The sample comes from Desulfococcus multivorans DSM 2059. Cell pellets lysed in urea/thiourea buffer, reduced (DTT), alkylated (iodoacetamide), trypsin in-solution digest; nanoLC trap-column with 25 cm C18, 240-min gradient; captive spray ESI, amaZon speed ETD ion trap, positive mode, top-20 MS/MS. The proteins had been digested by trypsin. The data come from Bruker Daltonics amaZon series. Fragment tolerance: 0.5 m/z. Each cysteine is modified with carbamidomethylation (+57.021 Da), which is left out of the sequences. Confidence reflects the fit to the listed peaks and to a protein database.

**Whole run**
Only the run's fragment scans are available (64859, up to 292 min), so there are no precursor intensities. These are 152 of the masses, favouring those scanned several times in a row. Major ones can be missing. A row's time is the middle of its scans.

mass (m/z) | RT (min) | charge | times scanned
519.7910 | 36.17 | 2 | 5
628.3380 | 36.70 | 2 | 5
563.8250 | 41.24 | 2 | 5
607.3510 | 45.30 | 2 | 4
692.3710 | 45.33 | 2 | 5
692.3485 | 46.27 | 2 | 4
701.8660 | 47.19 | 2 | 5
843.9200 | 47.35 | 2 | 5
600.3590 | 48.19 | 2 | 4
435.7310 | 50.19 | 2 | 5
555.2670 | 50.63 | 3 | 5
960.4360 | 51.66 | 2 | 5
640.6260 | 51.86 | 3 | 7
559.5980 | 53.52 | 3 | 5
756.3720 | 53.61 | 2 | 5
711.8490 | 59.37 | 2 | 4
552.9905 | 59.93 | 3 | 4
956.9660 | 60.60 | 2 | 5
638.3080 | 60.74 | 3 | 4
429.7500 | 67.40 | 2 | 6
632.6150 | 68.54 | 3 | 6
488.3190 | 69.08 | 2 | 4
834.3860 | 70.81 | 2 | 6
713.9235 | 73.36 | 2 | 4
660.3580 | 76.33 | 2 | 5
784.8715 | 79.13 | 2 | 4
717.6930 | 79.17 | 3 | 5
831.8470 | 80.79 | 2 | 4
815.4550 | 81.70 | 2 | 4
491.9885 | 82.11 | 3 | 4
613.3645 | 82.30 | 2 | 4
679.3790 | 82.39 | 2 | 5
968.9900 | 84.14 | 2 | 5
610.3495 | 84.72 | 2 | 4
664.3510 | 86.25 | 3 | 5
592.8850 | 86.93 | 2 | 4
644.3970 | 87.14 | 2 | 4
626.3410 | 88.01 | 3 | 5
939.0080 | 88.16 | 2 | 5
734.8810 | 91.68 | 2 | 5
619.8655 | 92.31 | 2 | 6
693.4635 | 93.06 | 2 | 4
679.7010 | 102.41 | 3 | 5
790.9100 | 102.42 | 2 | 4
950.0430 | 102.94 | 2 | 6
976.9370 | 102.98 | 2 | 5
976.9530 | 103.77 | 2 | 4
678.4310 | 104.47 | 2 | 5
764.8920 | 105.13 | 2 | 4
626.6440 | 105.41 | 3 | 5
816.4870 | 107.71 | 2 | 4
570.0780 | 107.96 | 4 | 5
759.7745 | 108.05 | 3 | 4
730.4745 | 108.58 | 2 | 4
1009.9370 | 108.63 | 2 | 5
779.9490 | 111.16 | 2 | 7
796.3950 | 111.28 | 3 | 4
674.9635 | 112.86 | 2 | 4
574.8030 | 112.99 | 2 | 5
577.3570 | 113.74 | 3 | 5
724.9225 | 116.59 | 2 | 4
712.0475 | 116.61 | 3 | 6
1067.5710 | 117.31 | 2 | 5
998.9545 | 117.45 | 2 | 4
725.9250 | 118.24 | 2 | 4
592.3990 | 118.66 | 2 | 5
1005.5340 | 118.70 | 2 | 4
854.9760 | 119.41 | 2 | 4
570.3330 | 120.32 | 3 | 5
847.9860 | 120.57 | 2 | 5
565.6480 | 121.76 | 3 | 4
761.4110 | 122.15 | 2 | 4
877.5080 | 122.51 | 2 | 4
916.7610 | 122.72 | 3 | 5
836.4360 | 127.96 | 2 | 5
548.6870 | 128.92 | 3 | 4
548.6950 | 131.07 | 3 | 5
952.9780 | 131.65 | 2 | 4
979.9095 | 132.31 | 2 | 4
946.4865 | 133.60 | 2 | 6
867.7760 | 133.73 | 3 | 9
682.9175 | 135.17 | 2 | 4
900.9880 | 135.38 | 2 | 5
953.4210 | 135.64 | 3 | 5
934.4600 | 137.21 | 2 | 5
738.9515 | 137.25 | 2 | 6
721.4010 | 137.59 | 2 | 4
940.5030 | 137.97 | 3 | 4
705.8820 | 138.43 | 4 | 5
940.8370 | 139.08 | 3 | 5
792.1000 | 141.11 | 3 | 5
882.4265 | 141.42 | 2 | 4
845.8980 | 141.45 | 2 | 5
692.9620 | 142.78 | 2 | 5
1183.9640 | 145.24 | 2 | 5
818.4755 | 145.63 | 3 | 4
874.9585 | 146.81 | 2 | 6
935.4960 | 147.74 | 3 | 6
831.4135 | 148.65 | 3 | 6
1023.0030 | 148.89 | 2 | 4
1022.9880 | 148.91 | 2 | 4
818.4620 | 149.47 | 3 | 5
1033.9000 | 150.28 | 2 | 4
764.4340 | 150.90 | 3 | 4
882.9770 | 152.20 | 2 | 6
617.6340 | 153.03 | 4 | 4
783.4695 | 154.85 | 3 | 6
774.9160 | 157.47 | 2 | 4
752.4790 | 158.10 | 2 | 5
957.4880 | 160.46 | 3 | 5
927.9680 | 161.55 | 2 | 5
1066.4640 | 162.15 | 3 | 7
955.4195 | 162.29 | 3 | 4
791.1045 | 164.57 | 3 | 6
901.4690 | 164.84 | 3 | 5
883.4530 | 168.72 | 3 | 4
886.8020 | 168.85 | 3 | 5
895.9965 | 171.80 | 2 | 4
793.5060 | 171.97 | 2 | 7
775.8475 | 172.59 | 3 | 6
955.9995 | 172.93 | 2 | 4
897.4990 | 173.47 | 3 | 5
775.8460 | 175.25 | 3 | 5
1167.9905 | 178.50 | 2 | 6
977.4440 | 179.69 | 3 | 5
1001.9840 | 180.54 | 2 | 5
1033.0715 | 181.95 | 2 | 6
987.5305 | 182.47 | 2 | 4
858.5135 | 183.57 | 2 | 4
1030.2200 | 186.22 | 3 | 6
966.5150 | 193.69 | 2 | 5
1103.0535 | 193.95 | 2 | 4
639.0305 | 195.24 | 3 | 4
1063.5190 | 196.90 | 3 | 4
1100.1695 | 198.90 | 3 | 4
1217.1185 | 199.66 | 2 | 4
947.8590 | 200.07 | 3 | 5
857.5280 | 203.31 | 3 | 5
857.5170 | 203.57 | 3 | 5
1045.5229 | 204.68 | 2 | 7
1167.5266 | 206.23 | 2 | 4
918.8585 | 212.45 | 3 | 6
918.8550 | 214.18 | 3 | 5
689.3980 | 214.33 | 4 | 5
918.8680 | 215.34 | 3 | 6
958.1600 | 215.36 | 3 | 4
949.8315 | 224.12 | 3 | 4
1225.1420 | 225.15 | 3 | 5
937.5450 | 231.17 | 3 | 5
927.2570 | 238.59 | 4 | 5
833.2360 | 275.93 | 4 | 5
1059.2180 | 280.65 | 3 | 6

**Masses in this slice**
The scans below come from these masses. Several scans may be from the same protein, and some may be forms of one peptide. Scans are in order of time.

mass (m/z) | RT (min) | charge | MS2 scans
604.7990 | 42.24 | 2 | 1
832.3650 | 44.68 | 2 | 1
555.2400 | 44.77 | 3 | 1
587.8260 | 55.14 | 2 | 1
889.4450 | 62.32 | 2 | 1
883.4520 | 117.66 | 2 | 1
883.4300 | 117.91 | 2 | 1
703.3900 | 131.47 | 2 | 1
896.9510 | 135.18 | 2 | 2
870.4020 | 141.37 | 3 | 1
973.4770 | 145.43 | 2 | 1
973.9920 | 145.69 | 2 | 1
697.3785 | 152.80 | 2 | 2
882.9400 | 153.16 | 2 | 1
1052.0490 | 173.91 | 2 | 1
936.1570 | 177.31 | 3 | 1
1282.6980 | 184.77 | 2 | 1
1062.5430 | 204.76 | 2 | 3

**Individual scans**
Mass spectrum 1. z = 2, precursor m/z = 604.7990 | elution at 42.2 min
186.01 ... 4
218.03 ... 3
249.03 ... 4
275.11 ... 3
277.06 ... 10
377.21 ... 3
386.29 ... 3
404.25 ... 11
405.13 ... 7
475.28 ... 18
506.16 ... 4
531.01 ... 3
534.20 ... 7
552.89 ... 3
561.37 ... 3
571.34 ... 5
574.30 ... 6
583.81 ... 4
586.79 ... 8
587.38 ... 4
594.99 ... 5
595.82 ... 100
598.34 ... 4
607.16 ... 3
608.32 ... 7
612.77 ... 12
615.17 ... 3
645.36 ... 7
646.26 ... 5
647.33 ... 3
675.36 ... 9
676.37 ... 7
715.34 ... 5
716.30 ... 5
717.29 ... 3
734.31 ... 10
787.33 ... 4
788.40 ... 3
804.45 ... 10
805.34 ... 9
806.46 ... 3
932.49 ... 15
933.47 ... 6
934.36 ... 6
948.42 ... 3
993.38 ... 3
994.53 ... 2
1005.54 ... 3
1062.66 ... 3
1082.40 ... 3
Suggested sequence: FEGAETVAEQK
ID confidence: 99%
Peak assignments: a2 = 249.03; y2 = 275.11; b2 = 277.06; a4 = 377.21; y3 = 404.25; b4 = 405.13; y4 = 475.28; a5 = 506.16; b5 = 534.20; y5 = 574.30; precursor-H2O^2+ = 595.82; y6 = 675.36; b7-H2O = 716.30; b7-H2O isotope = 717.29; b7 = 734.31; y7 = 804.45; y9 = 932.49; y9 isotope = 933.47; b9 = 934.36

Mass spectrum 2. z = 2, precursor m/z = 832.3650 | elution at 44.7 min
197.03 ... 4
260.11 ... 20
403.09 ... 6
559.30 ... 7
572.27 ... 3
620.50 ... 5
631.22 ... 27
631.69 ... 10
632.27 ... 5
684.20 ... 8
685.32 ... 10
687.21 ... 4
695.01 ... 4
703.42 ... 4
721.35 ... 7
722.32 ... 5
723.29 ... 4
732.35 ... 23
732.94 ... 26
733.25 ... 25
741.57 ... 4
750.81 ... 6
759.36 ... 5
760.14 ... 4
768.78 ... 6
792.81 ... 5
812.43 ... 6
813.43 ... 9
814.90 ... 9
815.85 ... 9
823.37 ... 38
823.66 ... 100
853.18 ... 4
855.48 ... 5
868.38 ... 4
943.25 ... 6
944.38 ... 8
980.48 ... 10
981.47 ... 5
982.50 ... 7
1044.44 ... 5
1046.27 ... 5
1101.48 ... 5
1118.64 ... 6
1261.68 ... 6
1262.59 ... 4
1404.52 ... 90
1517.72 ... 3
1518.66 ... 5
Suggested sequence: AESDSGHGAMTGGMDLK
ID confidence: 99%
Peak assignments: y2 or a3 = 260.11; b4 = 403.09; y11^2+ = 559.30; y6 = 620.50; y13^2+ = 631.22; b7 = 684.20; y7-H2O = 703.42; y7 = 721.35; y15^2+ = 732.35; b9 = 812.43; precursor-H2O^2+ = 823.66; b10 = 943.25; y10 = 980.48; y10 isotope = 981.47; b11 = 1044.44; b12 = 1101.48; y13 = 1261.68; y13 isotope = 1262.59; b15 = 1404.52; b16 = 1517.72

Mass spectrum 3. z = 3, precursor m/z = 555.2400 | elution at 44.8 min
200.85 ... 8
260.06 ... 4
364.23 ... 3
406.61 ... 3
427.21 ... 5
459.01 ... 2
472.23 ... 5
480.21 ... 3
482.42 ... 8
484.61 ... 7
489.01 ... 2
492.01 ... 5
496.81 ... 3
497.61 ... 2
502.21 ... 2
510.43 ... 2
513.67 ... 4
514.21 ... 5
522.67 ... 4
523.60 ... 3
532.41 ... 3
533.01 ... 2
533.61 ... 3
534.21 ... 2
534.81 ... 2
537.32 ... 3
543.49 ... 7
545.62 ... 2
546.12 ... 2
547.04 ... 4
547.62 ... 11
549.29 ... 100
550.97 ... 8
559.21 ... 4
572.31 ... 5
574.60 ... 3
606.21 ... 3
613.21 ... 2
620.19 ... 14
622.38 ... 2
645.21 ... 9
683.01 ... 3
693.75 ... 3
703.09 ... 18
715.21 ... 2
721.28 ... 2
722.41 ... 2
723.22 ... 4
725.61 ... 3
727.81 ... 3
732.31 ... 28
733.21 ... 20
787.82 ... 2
Same neutral mass as scan 2, in a different charge state and at about the same time. The peaks in common include scan 2's y6, y7, y11^2+ and y15^2+.
Suggested sequence: AESDSGHGAMTGGMDLK
ID confidence: 99%
Peak assignments: b9^2+ = 406.61; b11^2+ = 522.67; b6 = 547.04; precursor-H2O^3+ = 549.29; y11^2+ = 559.21; y6 = 620.19; b14^2+ = 645.21; b15^2+ or y7-H2O = 703.09; y7 = 721.28; y15^2+ = 732.31

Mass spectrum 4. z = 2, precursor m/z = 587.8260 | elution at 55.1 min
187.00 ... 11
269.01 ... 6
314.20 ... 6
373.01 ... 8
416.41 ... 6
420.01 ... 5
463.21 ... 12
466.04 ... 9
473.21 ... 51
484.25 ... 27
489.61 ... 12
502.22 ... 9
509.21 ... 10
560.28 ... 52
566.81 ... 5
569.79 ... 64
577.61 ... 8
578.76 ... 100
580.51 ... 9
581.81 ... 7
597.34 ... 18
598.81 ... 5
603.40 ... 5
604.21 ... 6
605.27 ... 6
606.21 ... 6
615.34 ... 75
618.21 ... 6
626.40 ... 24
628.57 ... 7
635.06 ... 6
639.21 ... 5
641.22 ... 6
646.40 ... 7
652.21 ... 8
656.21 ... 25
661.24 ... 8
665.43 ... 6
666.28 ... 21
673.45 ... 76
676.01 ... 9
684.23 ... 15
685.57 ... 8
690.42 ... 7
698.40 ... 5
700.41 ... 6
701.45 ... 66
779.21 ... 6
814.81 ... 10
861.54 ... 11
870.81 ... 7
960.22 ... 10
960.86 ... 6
Suggested sequence: TIVSTISPQTK
ID confidence: 99%
Peak assignments: a2 = 187.00; b3 = 314.20; y4 = 473.21; b5-H2O = 484.25; b5 = 502.22; y5 = 560.28; precursor-H2O^2+ = 578.76; b6-H2O = 597.34; b6 = 615.34; y6 = 673.45; y8 = 861.54

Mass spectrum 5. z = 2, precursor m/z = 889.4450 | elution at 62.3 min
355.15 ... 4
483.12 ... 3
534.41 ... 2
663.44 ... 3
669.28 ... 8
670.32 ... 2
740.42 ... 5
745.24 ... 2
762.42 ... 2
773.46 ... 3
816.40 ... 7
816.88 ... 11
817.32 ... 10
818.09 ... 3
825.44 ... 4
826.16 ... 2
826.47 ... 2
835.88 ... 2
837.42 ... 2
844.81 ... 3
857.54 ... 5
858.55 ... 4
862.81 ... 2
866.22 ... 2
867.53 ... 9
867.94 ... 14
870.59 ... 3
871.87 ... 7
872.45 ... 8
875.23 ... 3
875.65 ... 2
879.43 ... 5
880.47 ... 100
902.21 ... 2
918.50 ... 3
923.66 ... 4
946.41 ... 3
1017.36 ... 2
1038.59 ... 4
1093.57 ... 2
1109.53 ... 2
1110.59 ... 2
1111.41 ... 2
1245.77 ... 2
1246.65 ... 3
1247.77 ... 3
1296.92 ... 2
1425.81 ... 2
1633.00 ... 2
Suggested sequence: TPGNYAASLYAGEQAHK
ID confidence: 95%
Peak assignments: y3 = 355.15; y4 = 483.12; y6 = 669.28; y6 isotope = 670.32; y7 = 740.42; b8-NH3 = 745.24; b8 = 762.42; b9-H2O = 857.54; b9 = 875.23; precursor-H2O^2+ = 880.47; b10 = 1038.59; b11 = 1109.53

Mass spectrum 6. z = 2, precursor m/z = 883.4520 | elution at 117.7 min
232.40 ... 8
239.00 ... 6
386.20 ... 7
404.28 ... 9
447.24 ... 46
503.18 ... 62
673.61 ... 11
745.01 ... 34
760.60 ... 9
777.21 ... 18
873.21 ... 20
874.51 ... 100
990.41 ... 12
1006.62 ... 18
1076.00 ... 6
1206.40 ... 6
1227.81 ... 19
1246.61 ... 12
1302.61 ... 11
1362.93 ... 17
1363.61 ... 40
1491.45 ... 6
Suggested sequence: IFDALDTDDSGLVEQK
ID confidence: 99%
Peak assignments: y3-H2O = 386.20; y3 = 404.28; b4 = 447.24; y4 = 503.18; y6 = 673.61; y7 = 760.60; b8-H2O = 873.21; precursor-H2O^2+ = 874.51; y9 = 990.41; b9 = 1006.62; y11 = 1206.40; b12-NH3 = 1246.61; y12-NH3 = 1302.61; b13 = 1362.93; b14 = 1491.45

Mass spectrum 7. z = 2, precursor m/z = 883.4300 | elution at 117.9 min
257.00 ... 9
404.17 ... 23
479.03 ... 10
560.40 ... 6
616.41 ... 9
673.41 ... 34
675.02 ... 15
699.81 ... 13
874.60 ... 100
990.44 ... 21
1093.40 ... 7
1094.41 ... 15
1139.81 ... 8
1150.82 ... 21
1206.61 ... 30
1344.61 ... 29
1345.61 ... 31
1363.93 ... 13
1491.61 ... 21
The same precursor as scan 6 and at about the same time. The peaks in common include scan 6's b14, y3, y6, y9 and y11.
Suggested sequence: IFDALDTDDSGLVEQK
ID confidence: 90%
Peak assignments: y2-H2O = 257.00; y3 = 404.17; b5 = 560.40; y5 = 616.41; y6 = 673.41; b6 = 675.02; precursor-H2O^2+ = 874.60; y9 = 990.44; b10 = 1093.40; y11 = 1206.61; b13-H2O = 1344.61; b14 = 1491.61

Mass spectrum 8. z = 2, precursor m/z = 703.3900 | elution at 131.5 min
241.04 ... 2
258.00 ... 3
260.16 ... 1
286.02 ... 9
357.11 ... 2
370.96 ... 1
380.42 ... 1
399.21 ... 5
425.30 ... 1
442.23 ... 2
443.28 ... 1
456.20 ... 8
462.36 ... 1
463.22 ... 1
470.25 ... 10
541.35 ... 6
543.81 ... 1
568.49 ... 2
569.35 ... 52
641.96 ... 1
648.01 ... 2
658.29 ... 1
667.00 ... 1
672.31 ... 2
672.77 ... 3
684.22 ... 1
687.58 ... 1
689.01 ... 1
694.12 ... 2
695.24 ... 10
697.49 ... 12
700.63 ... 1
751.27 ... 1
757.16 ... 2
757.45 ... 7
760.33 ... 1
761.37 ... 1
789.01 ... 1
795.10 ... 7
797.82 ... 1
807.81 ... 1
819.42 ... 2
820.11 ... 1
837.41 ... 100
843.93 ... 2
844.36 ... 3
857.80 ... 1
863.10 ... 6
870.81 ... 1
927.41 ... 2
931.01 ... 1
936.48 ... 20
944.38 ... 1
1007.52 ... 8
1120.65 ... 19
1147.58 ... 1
Suggested sequence: WVLAVPYDSDIK
ID confidence: 99%
Peak assignments: b2 = 286.02; b3 = 399.21; b4 = 470.25; a5 = 541.35; b5 = 569.35; precursor-NH3^2+ = 695.24; y7 = 837.41; y8 = 936.48; y9 = 1007.52; y10 = 1120.65

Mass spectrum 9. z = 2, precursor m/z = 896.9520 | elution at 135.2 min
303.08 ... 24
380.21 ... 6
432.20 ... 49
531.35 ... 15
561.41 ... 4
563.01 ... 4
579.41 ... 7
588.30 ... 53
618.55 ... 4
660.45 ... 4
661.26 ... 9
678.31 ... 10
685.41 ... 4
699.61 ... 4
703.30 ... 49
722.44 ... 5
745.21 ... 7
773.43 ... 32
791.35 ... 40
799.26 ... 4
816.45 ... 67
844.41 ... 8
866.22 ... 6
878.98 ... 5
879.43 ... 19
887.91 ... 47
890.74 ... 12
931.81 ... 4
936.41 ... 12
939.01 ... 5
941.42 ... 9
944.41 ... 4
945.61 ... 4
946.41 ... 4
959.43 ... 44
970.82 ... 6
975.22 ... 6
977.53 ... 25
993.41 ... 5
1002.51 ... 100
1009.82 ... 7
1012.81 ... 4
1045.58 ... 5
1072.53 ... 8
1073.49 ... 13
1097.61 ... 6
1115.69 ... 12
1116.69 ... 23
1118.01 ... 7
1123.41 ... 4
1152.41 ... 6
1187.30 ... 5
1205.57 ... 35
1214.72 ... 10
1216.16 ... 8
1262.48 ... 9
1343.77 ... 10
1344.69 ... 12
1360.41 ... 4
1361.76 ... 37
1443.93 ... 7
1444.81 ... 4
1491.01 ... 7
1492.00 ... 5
Suggested sequence: EGYTQVLWLDGVEQR
ID confidence: 99%
Peak assignments: y2 = 303.08; y3 = 432.20; y4 = 531.35; y5 = 588.30; b6-H2O = 660.45; b6-NH3 = 661.26; b6 = 678.31; y6-H2O = 685.41; y6 = 703.30; y12^2+ = 722.44; b7-H2O = 773.43; b7 = 791.35; y7 = 816.45; precursor-H2O^2+ = 887.91; b8-H2O = 959.43; b8 = 977.53; y8 = 1002.51; b9-H2O = 1072.53; b9-NH3 = 1073.49; y9-H2O = 1097.61; y9 = 1115.69; b10 = 1205.57; y10 = 1214.72; b11 = 1262.48; b12-H2O = 1343.77; b12-NH3 = 1344.69; b12 = 1361.76

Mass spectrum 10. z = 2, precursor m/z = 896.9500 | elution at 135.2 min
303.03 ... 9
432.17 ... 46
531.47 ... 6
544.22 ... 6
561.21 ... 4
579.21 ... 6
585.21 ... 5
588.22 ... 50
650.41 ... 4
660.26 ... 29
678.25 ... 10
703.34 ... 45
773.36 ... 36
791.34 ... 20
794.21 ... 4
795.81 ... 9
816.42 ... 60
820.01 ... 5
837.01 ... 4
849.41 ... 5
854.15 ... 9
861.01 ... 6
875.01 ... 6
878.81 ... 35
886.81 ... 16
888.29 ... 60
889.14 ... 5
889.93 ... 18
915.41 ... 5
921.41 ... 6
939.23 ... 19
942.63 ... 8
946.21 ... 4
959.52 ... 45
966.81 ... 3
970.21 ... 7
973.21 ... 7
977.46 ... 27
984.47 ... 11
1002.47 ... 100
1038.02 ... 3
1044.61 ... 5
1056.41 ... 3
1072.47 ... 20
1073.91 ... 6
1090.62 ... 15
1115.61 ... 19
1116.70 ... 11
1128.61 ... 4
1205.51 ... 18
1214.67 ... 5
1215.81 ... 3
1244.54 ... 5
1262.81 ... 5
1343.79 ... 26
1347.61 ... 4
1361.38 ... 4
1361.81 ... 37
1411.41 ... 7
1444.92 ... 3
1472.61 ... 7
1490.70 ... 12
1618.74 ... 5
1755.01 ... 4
The same precursor as scan 9 and at about the same time. Shared peaks include that scan's y2, y3, y5, y6, y7, y8, y9 and y10.
Suggested sequence: EGYTQVLWLDGVEQR
ID confidence: 99%
Peak assignments: y2 = 303.03; y3 = 432.17; b5-H2O = 561.21; b5 = 579.21; y5 = 588.22; a6 = 650.41; b6-H2O = 660.26; b6 = 678.25; y6 = 703.34; b7-H2O = 773.36; b7 = 791.34; y7 = 816.42; precursor-H2O^2+ = 888.29; b8-H2O = 959.52; b8 = 977.46; y8-H2O = 984.47; y8 = 1002.47; b9-H2O = 1072.47; b9 = 1090.62; y9 = 1115.61; y9 isotope = 1116.70; b10 = 1205.51; y10 = 1214.67; y10 isotope = 1215.81; b11-H2O = 1244.54; b12-H2O = 1343.79; b12 = 1361.81; b13-H2O = 1472.61; b13 = 1490.70; b14 = 1618.74

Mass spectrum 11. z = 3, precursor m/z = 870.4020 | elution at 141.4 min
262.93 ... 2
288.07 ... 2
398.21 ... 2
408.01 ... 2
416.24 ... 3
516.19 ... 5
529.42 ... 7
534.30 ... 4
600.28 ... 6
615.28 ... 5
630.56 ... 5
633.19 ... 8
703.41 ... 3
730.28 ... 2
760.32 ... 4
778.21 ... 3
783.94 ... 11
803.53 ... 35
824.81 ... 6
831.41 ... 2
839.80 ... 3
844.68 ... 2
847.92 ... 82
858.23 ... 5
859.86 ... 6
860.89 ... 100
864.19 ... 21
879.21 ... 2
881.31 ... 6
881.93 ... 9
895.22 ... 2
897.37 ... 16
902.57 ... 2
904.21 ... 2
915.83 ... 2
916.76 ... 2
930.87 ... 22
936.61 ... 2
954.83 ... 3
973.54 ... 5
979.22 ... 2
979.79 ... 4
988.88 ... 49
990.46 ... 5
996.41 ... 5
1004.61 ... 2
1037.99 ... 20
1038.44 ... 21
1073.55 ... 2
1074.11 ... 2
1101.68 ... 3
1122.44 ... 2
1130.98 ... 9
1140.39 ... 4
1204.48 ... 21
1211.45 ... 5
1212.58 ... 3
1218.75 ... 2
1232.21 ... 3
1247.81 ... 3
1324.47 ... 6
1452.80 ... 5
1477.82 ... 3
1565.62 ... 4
Suggested sequence: SIFDAVDVNQDGSISQGEWHEFK as its M+1 isotope
ID confidence: 80%
Other contenders: anything else (confidence 20%)
Peak assignments: b5-H2O = 516.19; b5 = 534.30; b6 = 633.19; b7-H2O = 730.28; y13^2+ = 760.32; y21^3+ = 803.53; precursor-H2O^3+ = 864.19; y15^2+ = 881.31; y16^2+ = 930.87; y17^2+ = 988.88; y18^2+ = 1038.44; y19^2+ = 1073.55; y20^2+ = 1130.98; b11 or y21^2+ = 1204.48

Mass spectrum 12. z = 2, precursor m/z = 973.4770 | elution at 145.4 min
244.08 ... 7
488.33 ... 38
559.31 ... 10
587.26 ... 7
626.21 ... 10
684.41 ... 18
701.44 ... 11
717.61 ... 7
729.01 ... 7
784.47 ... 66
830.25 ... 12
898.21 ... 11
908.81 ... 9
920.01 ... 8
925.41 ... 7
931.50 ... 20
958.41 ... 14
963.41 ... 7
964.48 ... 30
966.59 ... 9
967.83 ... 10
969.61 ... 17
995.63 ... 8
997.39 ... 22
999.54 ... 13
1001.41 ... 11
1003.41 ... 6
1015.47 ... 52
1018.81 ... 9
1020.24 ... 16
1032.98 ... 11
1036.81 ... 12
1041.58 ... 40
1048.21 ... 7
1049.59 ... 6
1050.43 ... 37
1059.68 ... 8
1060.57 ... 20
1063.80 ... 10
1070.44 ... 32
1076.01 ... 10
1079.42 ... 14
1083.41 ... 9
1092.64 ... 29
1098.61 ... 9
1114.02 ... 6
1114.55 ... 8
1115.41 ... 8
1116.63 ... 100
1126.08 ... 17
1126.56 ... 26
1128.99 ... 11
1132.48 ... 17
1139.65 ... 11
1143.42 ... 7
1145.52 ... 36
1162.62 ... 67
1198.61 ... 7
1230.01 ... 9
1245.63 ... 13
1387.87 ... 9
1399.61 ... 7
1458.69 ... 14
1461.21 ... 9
Suggested sequence: MNITQIEGQFPQAPFPK
ID confidence: 99%
Peak assignments: y2 = 244.08; y4 = 488.33; y5 = 559.31; b6-NH3 = 684.41; b6 = 701.44; y7 = 784.47; y8 = 931.50; precursor-H2O^2+ = 964.48; b9 = 1015.47; y9 = 1059.68; y10-H2O = 1098.61; y10 = 1116.63; b10-NH3 = 1145.52; b10 = 1162.62; y11 = 1245.63; b13 = 1458.69

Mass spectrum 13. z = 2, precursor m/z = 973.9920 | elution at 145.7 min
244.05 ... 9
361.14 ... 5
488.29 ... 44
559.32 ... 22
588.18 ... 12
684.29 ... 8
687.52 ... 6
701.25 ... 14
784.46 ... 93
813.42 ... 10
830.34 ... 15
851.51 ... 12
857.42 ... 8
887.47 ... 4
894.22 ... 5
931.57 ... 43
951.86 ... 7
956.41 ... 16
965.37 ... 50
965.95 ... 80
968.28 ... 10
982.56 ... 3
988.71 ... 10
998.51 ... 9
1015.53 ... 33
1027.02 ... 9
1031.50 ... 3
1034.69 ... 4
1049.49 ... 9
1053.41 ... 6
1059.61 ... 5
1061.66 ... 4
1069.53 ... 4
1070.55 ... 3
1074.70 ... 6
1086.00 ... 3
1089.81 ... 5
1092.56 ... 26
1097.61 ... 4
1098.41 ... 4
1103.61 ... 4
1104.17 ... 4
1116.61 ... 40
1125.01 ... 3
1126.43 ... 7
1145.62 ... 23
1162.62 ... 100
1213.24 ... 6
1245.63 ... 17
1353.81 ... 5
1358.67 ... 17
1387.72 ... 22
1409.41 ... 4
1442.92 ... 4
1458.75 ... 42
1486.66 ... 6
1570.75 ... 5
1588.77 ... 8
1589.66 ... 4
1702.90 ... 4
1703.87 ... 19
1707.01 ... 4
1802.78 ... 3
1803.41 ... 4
Suggested sequence: MNITQIEGQFPQAPFPK as its M+1 isotope
ID confidence: 99%
Peak assignments: y2 = 244.05; y4 = 488.29; y5 = 559.32; b5 = 588.18; b6-NH3 = 684.29; y6 = 687.52; b6 = 701.25; y7 = 784.46; b7-NH3 = 813.42; b7 = 830.34; b8 = 887.47; y8 = 931.57; precursor-NH3^2+ = 965.37; b9-NH3 = 998.51; b9 = 1015.53; y9 = 1059.61; y10 = 1116.61; b10-NH3 = 1145.62; b10 = 1162.62; y11 = 1245.63; y12 = 1358.67; b12 = 1387.72; b13 = 1458.75; y13 = 1486.66; y14-NH3 = 1570.75; b15 = 1702.90

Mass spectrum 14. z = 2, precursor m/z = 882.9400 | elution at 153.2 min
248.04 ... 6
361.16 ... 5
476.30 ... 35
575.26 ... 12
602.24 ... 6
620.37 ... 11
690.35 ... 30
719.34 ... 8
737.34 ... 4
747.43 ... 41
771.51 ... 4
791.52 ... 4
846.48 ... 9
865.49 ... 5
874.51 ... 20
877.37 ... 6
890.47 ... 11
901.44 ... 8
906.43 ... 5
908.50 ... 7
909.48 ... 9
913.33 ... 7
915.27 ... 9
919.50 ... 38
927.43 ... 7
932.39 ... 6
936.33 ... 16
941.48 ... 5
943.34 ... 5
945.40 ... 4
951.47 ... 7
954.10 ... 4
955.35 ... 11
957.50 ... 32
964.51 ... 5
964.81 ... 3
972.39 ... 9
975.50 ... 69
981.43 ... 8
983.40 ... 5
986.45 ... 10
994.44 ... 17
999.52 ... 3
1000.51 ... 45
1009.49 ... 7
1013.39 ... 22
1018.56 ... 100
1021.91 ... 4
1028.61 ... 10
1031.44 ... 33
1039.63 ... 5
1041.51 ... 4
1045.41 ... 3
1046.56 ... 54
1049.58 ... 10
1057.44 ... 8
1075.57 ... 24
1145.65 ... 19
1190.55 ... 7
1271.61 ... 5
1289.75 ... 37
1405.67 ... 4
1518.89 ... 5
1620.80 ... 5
Suggested sequence: MTQAVESAAERMRER
ID confidence: 60%
Other contenders: anything else (confidence 40%)
Peak assignments: b3 = 361.16; a7 = 719.34; y5 or b7 = 747.43; b10-H2O = 1000.51; y8 = 1018.56

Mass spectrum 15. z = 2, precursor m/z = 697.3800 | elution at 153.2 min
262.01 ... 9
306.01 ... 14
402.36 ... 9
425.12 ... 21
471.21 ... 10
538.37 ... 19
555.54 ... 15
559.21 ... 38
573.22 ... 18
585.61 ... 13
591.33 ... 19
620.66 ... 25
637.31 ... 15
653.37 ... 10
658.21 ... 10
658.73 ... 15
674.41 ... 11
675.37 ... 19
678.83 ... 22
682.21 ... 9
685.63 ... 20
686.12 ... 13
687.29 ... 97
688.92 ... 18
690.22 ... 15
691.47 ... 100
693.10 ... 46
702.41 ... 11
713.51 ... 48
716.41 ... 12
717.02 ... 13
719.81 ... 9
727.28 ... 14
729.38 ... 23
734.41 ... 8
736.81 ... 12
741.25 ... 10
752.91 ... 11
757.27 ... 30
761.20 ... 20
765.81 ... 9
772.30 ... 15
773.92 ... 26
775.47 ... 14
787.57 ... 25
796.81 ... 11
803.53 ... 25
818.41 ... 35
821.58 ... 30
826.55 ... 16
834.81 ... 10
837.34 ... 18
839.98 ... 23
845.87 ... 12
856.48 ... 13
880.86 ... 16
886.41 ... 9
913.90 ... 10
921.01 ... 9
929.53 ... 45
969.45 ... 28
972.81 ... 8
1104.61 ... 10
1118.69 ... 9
Suggested sequence: DDGATILAVIYDK
ID confidence: 65%
Other contenders: anything else (confidence 35%)
Peak assignments: y2 = 262.01; y3 = 425.12; y4 = 538.37; b6 = 573.22; y5 = 637.31; b8 = 757.27; b9 = 856.48; b10 = 969.45

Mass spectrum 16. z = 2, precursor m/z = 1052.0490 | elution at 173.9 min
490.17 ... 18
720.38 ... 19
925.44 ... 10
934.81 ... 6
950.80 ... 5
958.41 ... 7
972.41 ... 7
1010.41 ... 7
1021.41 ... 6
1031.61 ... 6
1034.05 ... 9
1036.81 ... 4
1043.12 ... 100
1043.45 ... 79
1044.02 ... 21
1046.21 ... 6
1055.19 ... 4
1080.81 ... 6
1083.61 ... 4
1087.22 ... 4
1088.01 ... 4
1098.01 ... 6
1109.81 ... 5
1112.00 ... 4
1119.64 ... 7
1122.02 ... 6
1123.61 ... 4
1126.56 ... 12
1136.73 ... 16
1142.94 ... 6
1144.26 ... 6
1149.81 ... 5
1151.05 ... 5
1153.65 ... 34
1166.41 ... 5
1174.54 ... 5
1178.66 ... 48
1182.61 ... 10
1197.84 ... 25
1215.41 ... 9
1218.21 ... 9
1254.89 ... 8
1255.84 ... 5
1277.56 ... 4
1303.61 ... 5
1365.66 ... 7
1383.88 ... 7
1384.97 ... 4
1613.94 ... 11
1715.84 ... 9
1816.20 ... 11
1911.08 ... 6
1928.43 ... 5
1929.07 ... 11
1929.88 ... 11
Suggested sequence: VVSGLADAIVEVTETETTIR
ID confidence: 90%
Peak assignments: y4 = 490.17; y6 = 720.38; b10 = 925.44; y9-H2O = 1031.61; b11-H2O = 1036.81; precursor-H2O^2+ = 1043.12; b12 = 1153.65; y10 = 1178.66; b13 = 1254.89; b13 isotope = 1255.84; y11 = 1277.56; b14-H2O = 1365.66; b14 = 1383.88; b14 isotope = 1384.97; b16 = 1613.94; b18 = 1816.20; b19-H2O = 1911.08; b19 = 1929.07; b19 isotope = 1929.88

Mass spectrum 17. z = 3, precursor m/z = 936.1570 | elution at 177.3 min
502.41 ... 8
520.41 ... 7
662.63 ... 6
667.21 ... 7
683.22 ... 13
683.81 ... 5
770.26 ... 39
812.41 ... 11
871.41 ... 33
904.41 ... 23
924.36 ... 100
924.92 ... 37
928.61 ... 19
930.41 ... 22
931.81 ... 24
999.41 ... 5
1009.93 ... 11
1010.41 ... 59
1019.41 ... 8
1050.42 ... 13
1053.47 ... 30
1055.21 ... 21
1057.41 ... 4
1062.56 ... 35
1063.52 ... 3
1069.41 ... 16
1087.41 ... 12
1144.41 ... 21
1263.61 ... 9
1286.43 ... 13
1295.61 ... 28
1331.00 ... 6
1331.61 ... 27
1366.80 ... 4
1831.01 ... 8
Suggested sequence: VTTAFFPVGESEVELLESTSPDGPVAK
ID confidence: 60%
Other contenders: anything else (confidence 40%)
Peak assignments: b5 = 520.41; b6 = 667.21; y7 = 683.22; y8 = 770.26; y9 = 871.41; b17^2+ = 924.92; precursor-H2O^3+ = 930.41; b19-H2O^2+ = 1009.93; b19^2+ = 1019.41; b20-H2O^2+ = 1053.47; b20^2+ = 1062.56; y11-H2O = 1069.41; y11 = 1087.41; y22^2+ = 1144.41; b25-H2O^2+ or b25-NH3^2+ = 1286.43; b25^2+ or y13-H2O = 1295.61; b26^2+ = 1331.00

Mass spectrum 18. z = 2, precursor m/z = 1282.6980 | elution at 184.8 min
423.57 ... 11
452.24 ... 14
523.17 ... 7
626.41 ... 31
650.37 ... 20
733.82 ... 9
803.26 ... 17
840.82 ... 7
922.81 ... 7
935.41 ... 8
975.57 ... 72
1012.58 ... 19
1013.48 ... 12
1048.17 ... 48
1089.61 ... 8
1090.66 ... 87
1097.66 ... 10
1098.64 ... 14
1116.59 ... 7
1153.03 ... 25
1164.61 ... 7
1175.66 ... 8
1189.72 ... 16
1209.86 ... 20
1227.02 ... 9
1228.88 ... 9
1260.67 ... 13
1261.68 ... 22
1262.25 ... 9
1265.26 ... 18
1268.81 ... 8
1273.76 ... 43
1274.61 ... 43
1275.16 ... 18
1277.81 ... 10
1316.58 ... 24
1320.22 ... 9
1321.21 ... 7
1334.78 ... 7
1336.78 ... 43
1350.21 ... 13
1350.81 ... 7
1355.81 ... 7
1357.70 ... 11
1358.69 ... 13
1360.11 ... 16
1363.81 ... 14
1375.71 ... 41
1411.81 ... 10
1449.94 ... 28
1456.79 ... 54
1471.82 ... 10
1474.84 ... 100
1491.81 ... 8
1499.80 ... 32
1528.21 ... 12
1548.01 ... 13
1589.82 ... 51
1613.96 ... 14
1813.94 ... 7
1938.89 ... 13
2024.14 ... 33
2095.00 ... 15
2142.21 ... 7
Suggested sequence: EQIVAPLAQDYFVDPEVNLYIK
ID confidence: 99%
Peak assignments: b4-H2O = 452.24; y5 = 650.37; y8 = 975.57; y17^2+ = 1012.58; y18^2+ = 1048.17; y9 = 1090.66; y19^2+ = 1097.66; y10 = 1189.72; precursor-H2O^2+ = 1273.76; y11 = 1336.78; b12-H2O = 1357.70; b12-NH3 = 1358.69; b12 = 1375.71; b13-H2O = 1456.79; b13 = 1474.84; y12 = 1499.80; b14 = 1589.82; y15 = 1813.94; y17 = 2024.14; y18 = 2095.00; b19 = 2142.21

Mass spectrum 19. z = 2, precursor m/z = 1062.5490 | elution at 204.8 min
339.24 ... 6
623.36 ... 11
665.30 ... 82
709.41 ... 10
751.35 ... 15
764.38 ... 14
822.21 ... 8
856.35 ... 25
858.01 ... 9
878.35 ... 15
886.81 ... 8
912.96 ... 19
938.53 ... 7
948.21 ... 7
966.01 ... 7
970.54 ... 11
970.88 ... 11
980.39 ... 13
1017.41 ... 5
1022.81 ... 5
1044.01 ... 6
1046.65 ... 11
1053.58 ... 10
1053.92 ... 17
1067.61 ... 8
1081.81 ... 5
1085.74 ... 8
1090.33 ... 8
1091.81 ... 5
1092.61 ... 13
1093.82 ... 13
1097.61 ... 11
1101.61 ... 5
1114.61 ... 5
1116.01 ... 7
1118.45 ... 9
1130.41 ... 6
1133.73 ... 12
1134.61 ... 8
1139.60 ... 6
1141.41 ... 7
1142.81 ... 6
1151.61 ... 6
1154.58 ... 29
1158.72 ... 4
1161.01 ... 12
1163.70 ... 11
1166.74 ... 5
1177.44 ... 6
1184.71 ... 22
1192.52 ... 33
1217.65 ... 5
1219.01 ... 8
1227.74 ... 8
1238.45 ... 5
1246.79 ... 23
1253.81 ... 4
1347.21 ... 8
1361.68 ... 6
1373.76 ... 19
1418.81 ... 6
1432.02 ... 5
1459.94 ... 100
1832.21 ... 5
Suggested sequence: IADIPLKPGDLINVPESWF
ID confidence: 99%
Peak assignments: b6 = 623.36; y5 = 665.30; b7 = 751.35; y6 = 764.38; y15^2+ = 856.35; y7 = 878.35; y16^2+ = 912.96; y17^2+ = 970.54; b18^2+ = 980.39; precursor-H2O^2+ = 1053.92; b11 = 1133.73; b11 isotope = 1134.61; b12 = 1246.79; y12 = 1373.76; a14 = 1432.02; b14 = 1459.94

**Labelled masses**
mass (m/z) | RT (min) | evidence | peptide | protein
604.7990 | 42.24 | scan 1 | FEGAETVAEQK | Methylmalonyl-CoA epimerase (S7TYC9)
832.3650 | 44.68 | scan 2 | AESDSGHGAMTGGMDLK | EF-Hand domain protein (S7UZN7)
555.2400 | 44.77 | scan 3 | AESDSGHGAMTGGMDLK | EF-Hand domain protein (S7UZN7)
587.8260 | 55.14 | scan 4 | TIVSTISPQTK | Aldehyde ferredoxin oxidoreductase (S7TTW3)
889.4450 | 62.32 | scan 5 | TPGNYAASLYAGEQAHK | Branched-chain-amino-acid aminotransferase (S7U3W8)
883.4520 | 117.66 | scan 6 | IFDALDTDDSGLVEQK | EF-Hand domain protein (S7UZN7)
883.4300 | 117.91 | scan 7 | IFDALDTDDSGLVEQK | EF-Hand domain protein (S7UZN7)
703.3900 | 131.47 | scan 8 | WVLAVPYDSDIK | hisG
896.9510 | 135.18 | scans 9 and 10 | EGYTQVLWLDGVEQR | Branched-chain-amino-acid aminotransferase (S7U3W8)
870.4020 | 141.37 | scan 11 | SIFDAVDVNQDGSISQGEWHEFK as its M+1 isotope (uncertain) | EF-Hand domain protein (S7UZN7), if the peptide is right
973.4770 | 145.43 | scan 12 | MNITQIEGQFPQAPFPK | Aldehyde ferredoxin oxidoreductase (S7TTW3)
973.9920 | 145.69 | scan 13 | MNITQIEGQFPQAPFPK as its M+1 isotope | Aldehyde ferredoxin oxidoreductase (S7TTW3)
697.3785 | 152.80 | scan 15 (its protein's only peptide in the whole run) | DDGATILAVIYDK (uncertain) | Transcriptional regulator, XRE family (S7TLV7), if the peptide is right (rests on one peptide)
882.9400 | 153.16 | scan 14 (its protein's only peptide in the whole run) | MTQAVESAAERMRER (uncertain) | Rad50/SbcC-type AAA domain-containing protein (S7VEP4), if the peptide is right (rests on one peptide)
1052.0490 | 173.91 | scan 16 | VVSGLADAIVEVTETETTIR | hisG
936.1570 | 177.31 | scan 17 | VTTAFFPVGESEVELLESTSPDGPVAK (uncertain) | Methylmalonyl-CoA epimerase (S7TYC9), if the peptide is right
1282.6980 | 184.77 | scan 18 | EQIVAPLAQDYFVDPEVNLYIK | Polysaccharide export protein (S7UUN6)
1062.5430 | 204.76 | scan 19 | IADIPLKPGDLINVPESWF | Polysaccharide export protein (S7UUN6)

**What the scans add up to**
- Scans 2, 3, 6 and 7: 2 peptides of EF-Hand domain protein (dsmv_2517, S7UZN7). These scans cover residues 23-39 and 72-87 of its 187 residues. Scan 11 may belong here too.
- Scans 4, 12 and 13: 2 peptides of Aldehyde ferredoxin oxidoreductase (dsmv_2372, S7TTW3). These scans cover residues 78-88 and 455-471 of its 667 residues.
- Scans 5, 9 and 10: 2 peptides of Branched-chain-amino-acid aminotransferase (dsmv_1111, S7U3W8). These scans cover residues 196-227 of its 354 residues.
- Scans 8 and 16: 2 peptides of ATP phosphoribosyltransferase (hisG, S7TRG1). These scans cover residues 99-110 and 152-171 of its 291 residues.
- Scans 18 and 19: 2 peptides of Polysaccharide export protein (dsmv_0783, S7UUN6). These scans cover residues 76-97 and 272-290 of its 290 residues.